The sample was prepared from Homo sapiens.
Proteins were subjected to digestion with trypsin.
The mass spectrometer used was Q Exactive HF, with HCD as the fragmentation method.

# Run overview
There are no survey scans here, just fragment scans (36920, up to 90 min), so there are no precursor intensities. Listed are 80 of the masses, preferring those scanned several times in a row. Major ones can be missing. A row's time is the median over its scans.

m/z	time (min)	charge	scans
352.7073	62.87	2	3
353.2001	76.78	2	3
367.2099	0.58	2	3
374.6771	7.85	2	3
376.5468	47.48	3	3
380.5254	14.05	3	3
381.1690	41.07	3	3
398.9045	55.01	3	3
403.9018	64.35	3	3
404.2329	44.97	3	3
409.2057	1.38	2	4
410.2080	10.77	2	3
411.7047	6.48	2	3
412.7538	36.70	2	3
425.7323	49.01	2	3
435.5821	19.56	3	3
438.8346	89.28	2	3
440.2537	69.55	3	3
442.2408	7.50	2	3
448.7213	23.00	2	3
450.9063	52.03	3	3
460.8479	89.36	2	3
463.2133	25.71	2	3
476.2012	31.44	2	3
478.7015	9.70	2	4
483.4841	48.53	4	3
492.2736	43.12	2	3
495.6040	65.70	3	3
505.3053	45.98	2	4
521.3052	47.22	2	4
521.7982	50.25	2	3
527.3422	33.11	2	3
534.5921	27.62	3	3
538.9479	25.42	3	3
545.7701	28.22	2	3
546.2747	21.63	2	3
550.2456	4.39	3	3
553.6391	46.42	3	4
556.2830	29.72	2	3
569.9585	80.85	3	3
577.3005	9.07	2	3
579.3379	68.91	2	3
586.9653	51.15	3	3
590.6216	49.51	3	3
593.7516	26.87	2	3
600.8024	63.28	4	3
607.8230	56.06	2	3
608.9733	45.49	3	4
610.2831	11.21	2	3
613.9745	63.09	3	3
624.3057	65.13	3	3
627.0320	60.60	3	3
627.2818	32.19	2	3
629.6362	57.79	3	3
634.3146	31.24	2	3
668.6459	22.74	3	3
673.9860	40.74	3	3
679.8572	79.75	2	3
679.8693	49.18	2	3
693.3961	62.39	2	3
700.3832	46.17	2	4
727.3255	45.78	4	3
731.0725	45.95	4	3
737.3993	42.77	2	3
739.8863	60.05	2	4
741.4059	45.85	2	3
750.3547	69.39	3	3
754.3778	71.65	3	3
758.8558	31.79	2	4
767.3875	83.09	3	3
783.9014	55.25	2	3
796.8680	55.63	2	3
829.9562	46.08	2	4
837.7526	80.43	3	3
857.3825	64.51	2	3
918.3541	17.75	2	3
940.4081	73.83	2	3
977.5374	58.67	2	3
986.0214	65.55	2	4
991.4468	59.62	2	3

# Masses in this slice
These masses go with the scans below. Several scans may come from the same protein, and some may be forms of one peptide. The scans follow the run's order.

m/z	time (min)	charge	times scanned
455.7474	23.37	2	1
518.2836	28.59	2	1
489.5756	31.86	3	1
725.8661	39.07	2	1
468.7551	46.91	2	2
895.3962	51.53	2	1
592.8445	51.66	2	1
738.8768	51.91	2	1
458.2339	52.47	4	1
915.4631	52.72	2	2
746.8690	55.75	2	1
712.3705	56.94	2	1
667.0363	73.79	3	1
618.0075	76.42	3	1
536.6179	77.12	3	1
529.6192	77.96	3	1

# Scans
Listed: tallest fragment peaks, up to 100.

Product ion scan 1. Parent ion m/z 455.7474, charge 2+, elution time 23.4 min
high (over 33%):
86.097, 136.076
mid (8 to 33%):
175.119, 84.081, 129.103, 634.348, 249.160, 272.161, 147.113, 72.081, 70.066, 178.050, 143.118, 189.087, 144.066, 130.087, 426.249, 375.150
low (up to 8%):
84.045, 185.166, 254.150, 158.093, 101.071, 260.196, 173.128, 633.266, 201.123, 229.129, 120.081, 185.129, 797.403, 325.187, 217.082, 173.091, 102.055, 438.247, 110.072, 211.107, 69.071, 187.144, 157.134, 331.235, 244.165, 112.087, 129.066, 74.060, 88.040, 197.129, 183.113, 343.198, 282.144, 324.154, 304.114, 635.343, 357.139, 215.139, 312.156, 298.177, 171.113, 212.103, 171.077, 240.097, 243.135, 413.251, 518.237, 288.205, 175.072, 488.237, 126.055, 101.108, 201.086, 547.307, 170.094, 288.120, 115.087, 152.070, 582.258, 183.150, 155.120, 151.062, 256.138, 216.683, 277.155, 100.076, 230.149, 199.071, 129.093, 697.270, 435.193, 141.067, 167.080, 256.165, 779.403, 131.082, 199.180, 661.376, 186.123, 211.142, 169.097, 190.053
Marked peaks: 147.113 -> y1 | 260.196 -> y2 | 331.235 -> y3 | 547.307 -> y5 | 634.348 -> y6 | 797.403 -> y7 | 277.155 -> b2 | 129.103 -> y1-H2O | 130.087 -> y1-NH3 | 779.403 -> y7-H2O | 249.160 -> a2 | 288.120 -> internal SEA | 304.114 -> internal SSE | 375.150 -> internal SSEA | 84.045 -> E-H2O immonium | 84.081 -> K-NH3 immonium | 86.097 -> L/I immonium | 101.108 -> K immonium | 102.055 -> E immonium | 136.076 -> Y immonium
Best hit: IYSSEAIK
ID confidence: 98%

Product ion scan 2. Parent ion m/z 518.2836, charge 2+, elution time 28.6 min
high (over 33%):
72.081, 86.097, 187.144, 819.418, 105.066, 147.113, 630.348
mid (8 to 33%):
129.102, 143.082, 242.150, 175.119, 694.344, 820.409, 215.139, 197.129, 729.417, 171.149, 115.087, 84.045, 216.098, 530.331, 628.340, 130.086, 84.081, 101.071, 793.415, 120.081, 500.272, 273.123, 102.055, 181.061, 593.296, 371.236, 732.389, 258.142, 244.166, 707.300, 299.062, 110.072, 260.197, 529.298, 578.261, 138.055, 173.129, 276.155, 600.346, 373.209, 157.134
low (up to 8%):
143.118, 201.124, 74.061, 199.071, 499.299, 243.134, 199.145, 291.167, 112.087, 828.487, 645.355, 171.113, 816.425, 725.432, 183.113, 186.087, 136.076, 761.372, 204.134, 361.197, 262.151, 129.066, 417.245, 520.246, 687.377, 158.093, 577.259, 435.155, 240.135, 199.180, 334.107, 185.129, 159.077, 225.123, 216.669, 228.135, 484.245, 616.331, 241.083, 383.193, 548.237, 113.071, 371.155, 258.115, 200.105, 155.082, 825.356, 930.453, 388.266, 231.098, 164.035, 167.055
Marked peaks: 147.113 -> y1 | 260.197 -> y2 | 593.296 -> y5 | 694.344 -> y6 | 793.415 -> y7 | 143.082 -> b2 | 242.150 -> b3 | 129.102 -> y1-H2O | 130.086 -> y1-NH3 | 529.298 -> y5-CH4SO | 630.348 -> y6-CH4SO | 729.417 -> y7-CH4SO | 828.487 -> y8-CH4SO | 115.087 -> a2 | 334.107 -> internal GM[+15.9949]E | 435.155 -> internal TGM[+15.9949]E | 72.081 -> V immonium | 74.061 -> T immonium | 84.045 -> E-H2O immonium | 84.081 -> K-NH3 immonium | 86.097 -> L/I immonium | 102.055 -> E immonium
Best hit: AAVVTGM[+15.9949]ELK selected as M+1
ID confidence: 99%

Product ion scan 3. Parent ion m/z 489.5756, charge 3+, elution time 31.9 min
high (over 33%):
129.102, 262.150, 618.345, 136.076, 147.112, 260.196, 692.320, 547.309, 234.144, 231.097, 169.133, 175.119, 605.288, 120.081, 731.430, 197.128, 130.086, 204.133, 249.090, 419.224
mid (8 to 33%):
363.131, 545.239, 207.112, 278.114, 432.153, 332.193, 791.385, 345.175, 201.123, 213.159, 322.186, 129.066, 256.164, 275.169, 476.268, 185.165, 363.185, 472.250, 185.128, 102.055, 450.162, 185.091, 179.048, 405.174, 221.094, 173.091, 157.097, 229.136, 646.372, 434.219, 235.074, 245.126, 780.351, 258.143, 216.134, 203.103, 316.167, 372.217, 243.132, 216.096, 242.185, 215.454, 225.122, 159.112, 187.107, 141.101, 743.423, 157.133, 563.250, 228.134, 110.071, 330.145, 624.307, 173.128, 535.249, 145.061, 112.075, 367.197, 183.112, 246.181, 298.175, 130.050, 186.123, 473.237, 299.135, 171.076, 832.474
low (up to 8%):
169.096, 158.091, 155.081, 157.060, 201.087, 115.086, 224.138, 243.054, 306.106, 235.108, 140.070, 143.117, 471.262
Marked peaks: 147.112 -> y1 | 204.133 -> y2 | 275.169 -> y3 | 332.193 -> y4 | 419.224 -> y5 | 605.288 -> y7 | 692.320 -> y8 | 791.385 -> y9 | 235.074 -> b2 | 363.131 -> b3 | 450.162 -> b4 | 563.250 -> b5 | 129.102 -> y1-H2O | 130.086 -> y1-NH3 | 186.123 -> y2-H2O | 187.107 -> y2-NH3 | 258.143 -> y3-NH3 | 171.076 -> b2-CH4SO | 299.135 -> b3-CH4SO | 432.153 -> b4-H2O | 545.239 -> b5-H2O | 535.249 -> a5 | 216.096 -> internal SGA | 102.055 -> E immonium
Best hit: M[+15.9949]SQSIIVSGESGAGK
ID confidence: 99%
Probable co-eluting peptide: M[+15.9949]TIAALESK [z=2] - 234.144 -> y2 | 249.090 -> b2 | 363.185 -> y3 | 476.268 -> y4 | 547.309 -> y5 | 618.345 -> y6 | 731.430 -> y7 | 832.474 -> y8

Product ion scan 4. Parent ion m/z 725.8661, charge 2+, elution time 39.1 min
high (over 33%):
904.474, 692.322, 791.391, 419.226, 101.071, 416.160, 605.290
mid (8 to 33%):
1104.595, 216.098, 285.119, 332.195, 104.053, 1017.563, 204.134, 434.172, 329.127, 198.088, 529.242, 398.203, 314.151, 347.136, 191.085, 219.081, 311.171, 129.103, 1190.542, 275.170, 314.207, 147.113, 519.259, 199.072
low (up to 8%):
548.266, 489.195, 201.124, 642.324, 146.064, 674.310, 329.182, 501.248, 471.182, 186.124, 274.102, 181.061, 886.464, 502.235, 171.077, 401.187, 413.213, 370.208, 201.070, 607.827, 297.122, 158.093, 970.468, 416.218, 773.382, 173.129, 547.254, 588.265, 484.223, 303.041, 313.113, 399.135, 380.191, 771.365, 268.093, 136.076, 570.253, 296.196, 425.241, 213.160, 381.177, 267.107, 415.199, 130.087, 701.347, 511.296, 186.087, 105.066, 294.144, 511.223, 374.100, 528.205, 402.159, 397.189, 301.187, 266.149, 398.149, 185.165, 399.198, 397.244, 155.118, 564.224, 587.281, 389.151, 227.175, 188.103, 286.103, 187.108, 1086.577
Compared with scan 3, this peptide measures about 15.99 Da lighter. Recurring here: scan 3's y1, y2, y3, y4, y5, y7, y8 and y9. Shifted by that mass: scan 3's b2 to 219.081, b3 to 347.136, b4 to 434.172, b5 to 547.254.
Marked peaks: 147.113 -> y1 | 204.134 -> y2 | 275.170 -> y3 | 332.195 -> y4 | 419.226 -> y5 | 548.266 -> y6 | 605.290 -> y7 | 692.322 -> y8 | 791.391 -> y9 | 904.474 -> y10 | 1017.563 -> y11 | 1104.595 -> y12 | 219.081 -> b2 | 347.136 -> b3 | 434.172 -> b4 | 547.254 -> b5 | 129.103 -> y1-H2O | 130.087 -> y1-NH3 | 186.124 -> y2-H2O | 187.108 -> y2-NH3 | 587.281 -> y7-H2O | 588.265 -> y7-NH3 | 294.144 -> y7-H2O++ | 674.310 -> y8-H2O | 773.382 -> y9-H2O | 886.464 -> y10-H2O | 1086.577 -> y12-H2O | 607.827 -> y13-H2O++ | 201.070 -> b2-H2O | 329.127 -> b3-H2O | 416.160 -> b4-H2O | 529.242 -> b5-H2O | 642.324 -> b6-H2O | 191.085 -> a2 | 519.259 -> a5 | 173.129 -> internal SI-CO | 185.165 -> internal IV-CO | 186.087 -> internal GAG | 188.103 -> internal SQ-CO | 198.088 -> internal SQ-H2O | 201.124 -> internal SI | 213.160 -> internal IV | 216.098 -> internal SQ | 227.175 -> internal II | 274.102 -> internal SGE | 296.196 -> internal SII-H2O | 311.171 -> internal QSI-H2O | 314.207 -> internal SII | 329.182 -> internal QSI | 101.071 -> Q immonium | 104.053 -> M immonium
Best hit: MSQSIIVSGESGAGK
ID confidence: 99%

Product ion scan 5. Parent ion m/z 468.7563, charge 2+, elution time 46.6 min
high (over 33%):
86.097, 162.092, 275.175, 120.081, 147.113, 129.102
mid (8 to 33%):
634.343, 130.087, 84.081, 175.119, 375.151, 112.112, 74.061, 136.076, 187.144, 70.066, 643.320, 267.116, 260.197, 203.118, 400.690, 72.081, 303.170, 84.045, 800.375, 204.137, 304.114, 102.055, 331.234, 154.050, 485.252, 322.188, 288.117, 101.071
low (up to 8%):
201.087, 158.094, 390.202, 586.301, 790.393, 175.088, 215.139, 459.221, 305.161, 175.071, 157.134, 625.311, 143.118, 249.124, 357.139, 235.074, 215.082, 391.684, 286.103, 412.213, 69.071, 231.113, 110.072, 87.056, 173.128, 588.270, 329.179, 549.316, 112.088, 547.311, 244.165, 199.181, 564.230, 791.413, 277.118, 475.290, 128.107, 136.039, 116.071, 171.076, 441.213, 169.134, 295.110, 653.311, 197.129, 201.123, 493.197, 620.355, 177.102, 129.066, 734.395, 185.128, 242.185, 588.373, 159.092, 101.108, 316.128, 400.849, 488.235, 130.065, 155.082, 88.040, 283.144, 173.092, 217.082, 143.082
Against scan 1, this peptide measures about 26.02 Da heavier. Recurring here: scan 1's y1, y2, y3, y5 and y6. Moved by the same mass: scan 1's b2 to 303.170.
Marked peaks: 147.113 -> y1 | 260.197 -> y2 | 331.234 -> y3 | 547.311 -> y5 | 634.343 -> y6 | 303.170 -> b2 | 390.202 -> b3 | 790.393 -> b7 | 129.102 -> y1-H2O | 130.087 -> y1-NH3 | 242.185 -> y2-H2O | 459.221 -> b4-H2O | 588.270 -> b5-H2O | 112.112 -> a1 | 275.175 -> a2 | 286.103 -> internal SSE-H2O | 288.117 -> internal SEA | 304.114 -> internal SSE | 375.151 -> internal SSEA | 84.045 -> E-H2O immonium | 84.081 -> K-NH3 immonium | 86.097 -> L/I immonium | 101.108 -> K immonium | 102.055 -> E immonium | 136.076 -> Y immonium
Best hit: [+26.0157]-IYSSEAIK
ID confidence: 90%

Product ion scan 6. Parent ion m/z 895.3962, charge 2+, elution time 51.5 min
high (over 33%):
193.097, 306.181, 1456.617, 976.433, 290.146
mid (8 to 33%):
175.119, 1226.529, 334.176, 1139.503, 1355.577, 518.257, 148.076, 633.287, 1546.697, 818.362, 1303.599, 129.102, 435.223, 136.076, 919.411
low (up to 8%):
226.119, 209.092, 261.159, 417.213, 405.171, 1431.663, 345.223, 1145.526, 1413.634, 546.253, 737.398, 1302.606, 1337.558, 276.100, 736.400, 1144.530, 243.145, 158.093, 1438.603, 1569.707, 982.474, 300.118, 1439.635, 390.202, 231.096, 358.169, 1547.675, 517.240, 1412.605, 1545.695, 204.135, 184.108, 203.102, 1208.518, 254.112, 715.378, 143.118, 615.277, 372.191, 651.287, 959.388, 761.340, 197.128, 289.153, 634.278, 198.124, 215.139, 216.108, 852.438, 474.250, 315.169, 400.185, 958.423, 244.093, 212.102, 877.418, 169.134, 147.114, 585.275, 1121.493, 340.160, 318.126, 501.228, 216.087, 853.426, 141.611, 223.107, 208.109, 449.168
Marked peaks: 175.119 -> y1 | 290.146 -> y2 | 405.171 -> y3 | 518.257 -> y4 | 633.287 -> y5 | 761.340 -> y6 | 818.362 -> y7 | 919.411 -> y8 | 976.433 -> y9 | 1139.503 -> y10 | 1226.529 -> y11 | 1355.577 -> y12 | 1456.617 -> y13 | 1569.707 -> y14 | 334.176 -> b2 | 435.223 -> b3 | 158.093 -> y1-NH3 | 501.228 -> y4-NH3 | 615.277 -> y5-H2O | 958.423 -> y9-H2O | 1121.493 -> y10-H2O | 1208.518 -> y11-H2O | 1337.558 -> y12-H2O | 1438.603 -> y13-H2O | 417.213 -> b3-H2O | 546.253 -> b4-H2O | 193.097 -> a1 | 306.181 -> a2 | 197.128 -> internal LT-H2O | 203.102 -> internal TE-CO | 215.139 -> internal LT | 231.096 -> internal TE | 244.093 -> internal QD | 136.076 -> Y immonium
Best hit: [+57.0215]-YLTESYGTGQDIDDR
ID confidence: 85%
Close rivals: something else (confidence 15%)

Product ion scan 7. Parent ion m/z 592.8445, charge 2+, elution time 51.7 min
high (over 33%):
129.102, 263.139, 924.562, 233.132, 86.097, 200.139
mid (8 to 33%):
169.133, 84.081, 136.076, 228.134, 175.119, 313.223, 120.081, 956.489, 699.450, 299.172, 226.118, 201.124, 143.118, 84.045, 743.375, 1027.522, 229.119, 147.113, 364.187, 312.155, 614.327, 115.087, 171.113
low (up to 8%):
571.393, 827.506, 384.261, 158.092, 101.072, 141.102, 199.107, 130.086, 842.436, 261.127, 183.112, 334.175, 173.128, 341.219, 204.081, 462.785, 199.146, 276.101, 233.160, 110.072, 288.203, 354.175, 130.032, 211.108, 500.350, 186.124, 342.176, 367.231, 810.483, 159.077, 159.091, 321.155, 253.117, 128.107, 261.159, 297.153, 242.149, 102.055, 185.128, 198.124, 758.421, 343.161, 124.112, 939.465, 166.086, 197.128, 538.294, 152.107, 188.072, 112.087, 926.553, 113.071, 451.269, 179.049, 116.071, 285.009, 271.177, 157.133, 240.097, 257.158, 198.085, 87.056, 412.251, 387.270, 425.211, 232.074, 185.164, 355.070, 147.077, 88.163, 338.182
Marked peaks: 175.119 -> y1 | 288.203 -> y2 | 387.270 -> y3 | 571.393 -> y5 | 699.450 -> y6 | 827.506 -> y7 | 924.562 -> y8 | 462.785 -> y8++ | 261.127 -> b2 | 158.092 -> y1-NH3 | 271.177 -> y2-NH3 | 810.483 -> y7-NH3 | 197.128 -> b2-CH4SO | 233.132 -> a2 | 354.175 -> internal PQQ | 425.211 -> internal PQQA | 538.294 -> internal PQQAL | 84.045 -> Q-NH3 immonium | 86.097 -> L/I immonium | 101.072 -> Q immonium | 112.087 -> R-NH3 immonium
Best hit: M[+15.9949]IPQQALVIR
ID confidence: 99%

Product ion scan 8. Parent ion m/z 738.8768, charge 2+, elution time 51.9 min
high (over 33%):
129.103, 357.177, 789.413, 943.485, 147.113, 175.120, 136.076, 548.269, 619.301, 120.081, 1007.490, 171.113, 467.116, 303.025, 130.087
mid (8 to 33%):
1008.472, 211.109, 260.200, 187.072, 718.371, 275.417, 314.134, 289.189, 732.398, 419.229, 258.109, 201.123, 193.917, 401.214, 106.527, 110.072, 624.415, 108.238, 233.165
Marked peaks: 147.113 -> y1 | 289.189 -> y3 | 548.269 -> y6 | 619.301 -> y7 | 732.398 -> y8 | 789.413 -> y9 | 1007.490 -> y11 | 187.072 -> b2 | 357.177 -> b4 | 129.103 -> y1-H2O | 130.087 -> y1-NH3 | 201.123 -> y2-NH3 | 943.485 -> y11-CH4SO | 258.109 -> internal DAA
Best hit: ADIGIAM[+15.9949]GIAGSDAAK
ID confidence: 90%

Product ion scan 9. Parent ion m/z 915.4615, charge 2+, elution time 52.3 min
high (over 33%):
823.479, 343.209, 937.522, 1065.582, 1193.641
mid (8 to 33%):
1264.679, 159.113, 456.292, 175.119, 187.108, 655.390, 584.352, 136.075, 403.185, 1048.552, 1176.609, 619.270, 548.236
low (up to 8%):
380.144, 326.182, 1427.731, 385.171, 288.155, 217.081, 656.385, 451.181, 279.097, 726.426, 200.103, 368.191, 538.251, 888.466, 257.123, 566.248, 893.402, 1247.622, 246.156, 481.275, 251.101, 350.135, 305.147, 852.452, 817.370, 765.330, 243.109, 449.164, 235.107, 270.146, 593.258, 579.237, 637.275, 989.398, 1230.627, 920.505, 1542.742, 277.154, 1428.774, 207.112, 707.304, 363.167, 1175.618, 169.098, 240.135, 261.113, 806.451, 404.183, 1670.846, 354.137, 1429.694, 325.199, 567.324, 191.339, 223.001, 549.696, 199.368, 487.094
Marked peaks: 175.119 -> y1 | 246.156 -> y2 | 343.209 -> y3 | 456.292 -> y4 | 584.352 -> y5 | 655.390 -> y6 | 726.426 -> y7 | 823.479 -> y8 | 937.522 -> y9 | 1065.582 -> y10 | 1193.641 -> y11 | 1264.679 -> y12 | 1427.731 -> y13 | 187.108 -> b2 | 288.155 -> b3 | 403.185 -> b4 | 566.248 -> b5 | 637.275 -> b6 | 893.402 -> b8 | 325.199 -> y3-H2O | 326.182 -> y3-NH3 | 567.324 -> y5-NH3 | 806.451 -> y8-NH3 | 920.505 -> y9-NH3 | 1048.552 -> y10-NH3 | 1176.609 -> y11-NH3 | 169.098 -> b2-H2O | 270.146 -> b3-H2O | 385.171 -> b4-H2O | 548.236 -> b5-H2O | 619.270 -> b6-H2O | 159.113 -> a2 | 538.251 -> a5 | 200.103 -> internal AQ | 207.112 -> internal YA-CO | 217.081 -> internal TD | 235.107 -> internal YA | 240.135 -> internal PAA | 243.109 -> internal QN | 251.101 -> internal DY-CO | 257.123 -> internal QQ | 279.097 -> internal DY | 350.135 -> internal DYA | 363.167 -> internal YAQ | 368.191 -> internal PAAQ | 380.144 -> internal TDY | 451.181 -> internal TDYA | 481.275 -> internal PAAQI | 136.075 -> Y immonium
Best hit: SVTDYAQQNPAAQIPAR
ID confidence: 99%

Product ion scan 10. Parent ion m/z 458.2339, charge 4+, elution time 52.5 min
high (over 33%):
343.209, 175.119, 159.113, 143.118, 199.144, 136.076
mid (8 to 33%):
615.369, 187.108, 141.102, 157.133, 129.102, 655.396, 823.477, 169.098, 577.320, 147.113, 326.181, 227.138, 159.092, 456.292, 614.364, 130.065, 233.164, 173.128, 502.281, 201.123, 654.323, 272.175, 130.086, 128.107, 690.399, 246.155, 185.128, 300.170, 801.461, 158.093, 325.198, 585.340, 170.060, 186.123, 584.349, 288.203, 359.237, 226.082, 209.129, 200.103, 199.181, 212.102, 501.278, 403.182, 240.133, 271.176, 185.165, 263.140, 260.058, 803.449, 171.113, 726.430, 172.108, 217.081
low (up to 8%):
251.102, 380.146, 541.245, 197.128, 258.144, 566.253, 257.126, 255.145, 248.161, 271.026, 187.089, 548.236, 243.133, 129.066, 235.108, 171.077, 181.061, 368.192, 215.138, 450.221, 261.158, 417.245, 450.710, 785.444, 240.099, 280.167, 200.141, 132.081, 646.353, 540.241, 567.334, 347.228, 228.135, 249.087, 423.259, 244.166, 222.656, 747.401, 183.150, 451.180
Same neutral mass as scan 9, in a different charge state and at about the same time. Recurring here: that scan's y1, y2, y3, y4, y5, y6, y7 and y8.
Marked peaks: 175.119 -> y1 | 246.155 -> y2 | 343.209 -> y3 | 172.108 -> y3++ | 456.292 -> y4 | 584.349 -> y5 | 655.396 -> y6 | 726.430 -> y7 | 823.477 -> y8 | 187.108 -> b2 | 403.182 -> b4 | 566.253 -> b5 | 158.093 -> y1-NH3 | 325.198 -> y3-H2O | 326.181 -> y3-NH3 | 169.098 -> b2-H2O | 548.236 -> b5-H2O | 159.113 -> a2 | 240.133 -> internal PAA | 368.192 -> internal PAAQ | 380.146 -> internal TDY | 451.180 -> internal TDYA | 136.076 -> Y immonium
Best hit: SVTDYAQQNPAAQIPAR
ID confidence: 99%

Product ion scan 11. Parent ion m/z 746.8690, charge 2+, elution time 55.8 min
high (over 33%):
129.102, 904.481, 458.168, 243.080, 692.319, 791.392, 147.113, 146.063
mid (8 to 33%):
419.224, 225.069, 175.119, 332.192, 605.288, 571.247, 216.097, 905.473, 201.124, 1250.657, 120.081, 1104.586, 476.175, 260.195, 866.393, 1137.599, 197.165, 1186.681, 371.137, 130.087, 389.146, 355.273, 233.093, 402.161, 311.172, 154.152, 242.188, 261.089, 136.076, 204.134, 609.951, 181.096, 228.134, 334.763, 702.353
Relative to scan 4, this peptide measures about 42.01 Da heavier. Shared peaks include that scan's y2, y4, y5, y7, y8, y9, y10 and y12. Shifted by that mass: scan 4's b2 to 261.089, b3 to 389.146, b4 to 476.175.
Marked peaks: 147.113 -> y1 | 204.134 -> y2 | 332.192 -> y4 | 419.224 -> y5 | 605.288 -> y7 | 692.319 -> y8 | 791.392 -> y9 | 904.481 -> y10 | 1104.586 -> y12 | 261.089 -> b2 | 389.146 -> b3 | 476.175 -> b4 | 702.353 -> b6 | 129.102 -> y1-H2O | 130.087 -> y1-NH3 | 243.080 -> b2-H2O | 371.137 -> b3-H2O | 458.168 -> b4-H2O | 571.247 -> b5-H2O | 146.063 -> a1 | 233.093 -> a2 | 201.124 -> internal SI | 216.097 -> internal SQ
Best hit: [+42.0106]-MSQSIIVSGESGAGK
ID confidence: 90%

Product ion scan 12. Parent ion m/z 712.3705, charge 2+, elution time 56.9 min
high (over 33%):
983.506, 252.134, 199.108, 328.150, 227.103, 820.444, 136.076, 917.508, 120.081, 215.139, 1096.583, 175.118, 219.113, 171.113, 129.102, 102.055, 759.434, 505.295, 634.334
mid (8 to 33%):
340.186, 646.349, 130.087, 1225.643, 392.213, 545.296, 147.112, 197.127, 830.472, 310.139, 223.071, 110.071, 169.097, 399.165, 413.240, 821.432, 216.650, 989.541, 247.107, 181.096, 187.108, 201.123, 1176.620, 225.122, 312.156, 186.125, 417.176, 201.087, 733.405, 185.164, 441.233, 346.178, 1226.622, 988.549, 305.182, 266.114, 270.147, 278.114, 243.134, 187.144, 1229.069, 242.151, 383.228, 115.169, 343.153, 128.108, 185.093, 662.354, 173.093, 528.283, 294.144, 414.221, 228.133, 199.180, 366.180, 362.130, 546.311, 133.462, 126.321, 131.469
Marked peaks: 147.112 -> y1 | 305.182 -> y3 | 392.213 -> y4 | 505.295 -> y5 | 634.334 -> y6 | 733.405 -> y7 | 820.444 -> y8 | 983.506 -> y9 | 1096.583 -> y10 | 1225.643 -> y11 | 199.108 -> b2 | 328.150 -> b3 | 441.233 -> b4 | 129.102 -> y1-H2O | 130.087 -> y1-NH3 | 181.096 -> b2-H2O | 310.139 -> b3-H2O | 171.113 -> a2 | 413.240 -> a4 | 340.186 -> internal PEI | 102.055 -> E immonium | 136.076 -> Y immonium
Best hit: TPEIYSVELSGTK
ID confidence: 99%

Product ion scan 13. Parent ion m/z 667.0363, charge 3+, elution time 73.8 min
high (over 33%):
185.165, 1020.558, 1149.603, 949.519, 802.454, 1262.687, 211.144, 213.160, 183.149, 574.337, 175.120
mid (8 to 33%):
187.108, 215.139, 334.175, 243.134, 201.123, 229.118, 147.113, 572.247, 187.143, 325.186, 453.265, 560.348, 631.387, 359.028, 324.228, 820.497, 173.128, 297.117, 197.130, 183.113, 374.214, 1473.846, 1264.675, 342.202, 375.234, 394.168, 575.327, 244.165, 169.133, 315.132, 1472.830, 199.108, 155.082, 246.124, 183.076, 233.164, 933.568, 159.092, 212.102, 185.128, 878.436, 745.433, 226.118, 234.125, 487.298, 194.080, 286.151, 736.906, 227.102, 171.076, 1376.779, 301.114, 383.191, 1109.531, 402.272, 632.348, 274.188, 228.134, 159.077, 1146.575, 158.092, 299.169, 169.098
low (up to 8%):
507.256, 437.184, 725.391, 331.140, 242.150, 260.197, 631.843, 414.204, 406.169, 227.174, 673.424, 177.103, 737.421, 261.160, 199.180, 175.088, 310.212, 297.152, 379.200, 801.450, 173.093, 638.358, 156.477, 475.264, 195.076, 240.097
Marked peaks: 175.120 -> y1 | 274.188 -> y2 | 375.234 -> y3 | 560.348 -> y4 | 631.387 -> y5 | 745.433 -> y6 | 802.454 -> y7 | 949.519 -> y8 | 475.264 -> y8++ | 1020.558 -> y9 | 1149.603 -> y10 | 1262.687 -> y11 | 631.843 -> y11++ | 1472.830 -> y13 | 736.906 -> y13++ | 213.160 -> b2 | 342.202 -> b3 | 737.421 -> b7 | 158.092 -> y1-NH3 | 185.165 -> a2 | 173.128 -> internal TV-CO | 183.113 -> internal TV-H2O | 183.149 -> internal PL-CO | 199.180 -> internal LL-CO | 201.123 -> internal TV | 211.144 -> internal PL | 212.102 -> internal NP | 215.139 -> internal LE-CO | 227.174 -> internal LL | 229.118 -> internal VE | 243.134 -> internal LE | 297.117 -> internal EAN-H2O | 315.132 -> internal EAN | 324.228 -> internal PLL | 325.186 -> internal NPL | 632.348 -> y11++ isotope | 1473.846 -> y13 isotope
Best hit: IVEANPLLEAFGNAK[+57.0215]TVR
ID confidence: 90%

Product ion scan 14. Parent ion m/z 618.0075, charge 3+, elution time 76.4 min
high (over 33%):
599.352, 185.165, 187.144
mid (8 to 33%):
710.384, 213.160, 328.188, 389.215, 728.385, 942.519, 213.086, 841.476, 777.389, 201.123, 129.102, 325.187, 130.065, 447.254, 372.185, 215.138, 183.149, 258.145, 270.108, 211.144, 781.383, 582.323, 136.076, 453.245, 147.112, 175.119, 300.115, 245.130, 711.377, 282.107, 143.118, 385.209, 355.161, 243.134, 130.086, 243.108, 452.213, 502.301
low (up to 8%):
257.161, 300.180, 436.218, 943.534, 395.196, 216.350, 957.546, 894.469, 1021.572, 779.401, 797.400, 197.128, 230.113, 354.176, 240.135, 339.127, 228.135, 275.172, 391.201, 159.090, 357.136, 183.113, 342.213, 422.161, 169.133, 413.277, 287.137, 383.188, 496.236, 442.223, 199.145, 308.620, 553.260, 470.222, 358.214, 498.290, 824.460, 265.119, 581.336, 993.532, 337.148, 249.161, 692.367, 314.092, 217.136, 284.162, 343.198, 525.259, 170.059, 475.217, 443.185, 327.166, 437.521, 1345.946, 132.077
Marked peaks: 147.112 -> y1 | 275.172 -> y2 | 389.215 -> y3 | 502.301 -> y4 | 599.352 -> y5 | 300.180 -> y5++ | 728.385 -> y6 | 841.476 -> y7 | 942.519 -> y8 | 213.160 -> b2 | 328.188 -> b3 | 498.290 -> b5 | 710.384 -> b7 | 797.400 -> b8 | 129.102 -> y1-H2O | 130.086 -> y1-NH3 | 257.161 -> y2-H2O | 258.145 -> y2-NH3 | 372.185 -> y3-NH3 | 582.323 -> y5-NH3 | 711.377 -> y6-NH3 | 824.460 -> y7-NH3 | 692.367 -> b7-H2O | 779.401 -> b8-H2O | 993.532 -> b10-H2O | 185.165 -> a2 | 183.113 -> internal SL-H2O | 183.149 -> internal PL-CO | 187.144 -> internal LT-CO | 197.128 -> internal LT-H2O | 201.123 -> internal SL | 211.144 -> internal PL | 213.086 -> internal PD | 215.138 -> internal LT | 228.135 -> internal LN | 243.108 -> internal NQ | 243.134 -> internal IE | 270.108 -> internal GPD | 325.187 -> internal PLN | 385.209 -> internal VDIG | 453.245 -> internal PLNQ
Best hit: IVDIGPDSLTIEPLNQK
ID confidence: 99%

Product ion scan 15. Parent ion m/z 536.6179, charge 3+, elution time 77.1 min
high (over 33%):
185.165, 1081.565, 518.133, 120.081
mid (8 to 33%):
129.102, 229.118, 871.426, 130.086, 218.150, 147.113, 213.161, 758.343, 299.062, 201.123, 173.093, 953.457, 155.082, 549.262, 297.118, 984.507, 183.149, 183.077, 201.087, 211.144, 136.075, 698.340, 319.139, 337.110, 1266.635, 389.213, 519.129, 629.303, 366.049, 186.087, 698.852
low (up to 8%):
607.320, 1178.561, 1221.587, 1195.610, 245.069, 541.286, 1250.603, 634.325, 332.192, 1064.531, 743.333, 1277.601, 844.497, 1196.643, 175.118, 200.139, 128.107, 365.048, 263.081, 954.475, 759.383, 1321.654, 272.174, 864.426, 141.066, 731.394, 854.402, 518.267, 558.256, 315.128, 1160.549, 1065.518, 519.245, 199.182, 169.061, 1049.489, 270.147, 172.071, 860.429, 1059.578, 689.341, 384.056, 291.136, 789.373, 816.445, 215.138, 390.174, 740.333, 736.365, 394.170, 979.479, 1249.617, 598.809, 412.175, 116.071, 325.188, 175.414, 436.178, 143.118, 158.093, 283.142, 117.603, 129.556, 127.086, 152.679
Marked peaks: nothing assigned
Best hit: no confident match

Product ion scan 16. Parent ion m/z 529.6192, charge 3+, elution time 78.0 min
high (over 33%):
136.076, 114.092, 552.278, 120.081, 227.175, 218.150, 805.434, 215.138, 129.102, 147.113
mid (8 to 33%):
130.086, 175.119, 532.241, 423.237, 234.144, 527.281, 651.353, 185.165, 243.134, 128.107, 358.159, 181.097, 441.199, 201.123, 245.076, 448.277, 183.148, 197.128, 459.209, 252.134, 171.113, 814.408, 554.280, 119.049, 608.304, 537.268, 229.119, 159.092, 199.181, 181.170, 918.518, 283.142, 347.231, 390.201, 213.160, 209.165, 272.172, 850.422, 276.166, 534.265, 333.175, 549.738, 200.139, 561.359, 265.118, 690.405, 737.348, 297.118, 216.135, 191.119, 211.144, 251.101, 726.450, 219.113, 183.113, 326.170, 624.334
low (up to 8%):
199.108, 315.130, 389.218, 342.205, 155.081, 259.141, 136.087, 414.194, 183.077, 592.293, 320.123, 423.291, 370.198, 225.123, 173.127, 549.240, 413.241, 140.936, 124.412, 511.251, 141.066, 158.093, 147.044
Compared with scan 13, this peptide measures about 412.25 Da lighter. Recurring here: scan 13's b2 and b3. Shifted by that mass: that scan's y6 to 333.175 (y3 here), y7 to 390.201 (y4 here), y8 to 537.268 (y5 here), y9 to 608.304 (y6 here), y10 to 737.348 (y7 here).
Marked peaks: 147.113 -> y1 | 218.150 -> y2 | 333.175 -> y3 | 390.201 -> y4 | 537.268 -> y5 | 608.304 -> y6 | 737.348 -> y7 | 850.422 -> y8 | 213.160 -> b2 | 342.205 -> b3 | 413.241 -> b4 | 527.281 -> b5 | 624.334 -> b6 | 129.102 -> y1-H2O | 130.086 -> y1-NH3 | 200.139 -> y2-H2O | 201.123 -> y2-NH3 | 185.165 -> a2 | 283.142 -> internal ANP | 297.118 -> internal EAN-H2O | 315.130 -> internal EAN | 320.123 -> internal FGN[+0.9840] | 120.081 -> F immonium
Best hit: IVEANPLLEAFGN[+0.9840]AK
ID confidence: 99%

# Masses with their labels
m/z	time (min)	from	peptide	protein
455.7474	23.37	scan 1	IYSSEAIK	MYO6
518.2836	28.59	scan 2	AAVVTGM[+15.9949]ELK selected as M+1	ATP12A
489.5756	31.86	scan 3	M[+15.9949]SQSIIVSGESGAGK	MYO6
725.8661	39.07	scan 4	MSQSIIVSGESGAGK	MYO6
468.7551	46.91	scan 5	[+26.0157]-IYSSEAIK	MYO6
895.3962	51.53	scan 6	[+57.0215]-YLTESYGTGQDIDDR	MYO6
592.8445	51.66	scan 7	M[+15.9949]IPQQALVIR	ATP12A
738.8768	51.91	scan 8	ADIGIAM[+15.9949]GIAGSDAAK	ATP12A
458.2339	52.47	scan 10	SVTDYAQQNPAAQIPAR	a variant or close relative of MYO6
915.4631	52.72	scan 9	SVTDYAQQNPAAQIPAR	a variant or close relative of MYO6
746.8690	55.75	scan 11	[+42.0106]-MSQSIIVSGESGAGK	MYO6
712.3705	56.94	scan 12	TPEIYSVELSGTK	ATP12A
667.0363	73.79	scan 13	IVEANPLLEAFGNAK[+57.0215]TVR	MYO6
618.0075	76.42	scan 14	IVDIGPDSLTIEPLNQK	MYO6
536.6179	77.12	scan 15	no label	-
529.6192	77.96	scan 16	IVEANPLLEAFGN[+0.9840]AK	MYO6

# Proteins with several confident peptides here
- Scans 1, 3, 4, 5, 6, 9, 10, 11, 13, 14 and 16: 7 peptides of Unconventional myosin-VI (MYO6, Q9UM54) or of its close relatives.
- Scans 2, 7, 8 and 12: 4 peptides of Potassium-transporting ATPase alpha chain 2 (ATP12A, P54707). These scans cover residues 5-17, 179-188, 677-686 and 743-758 of its 1039 residues.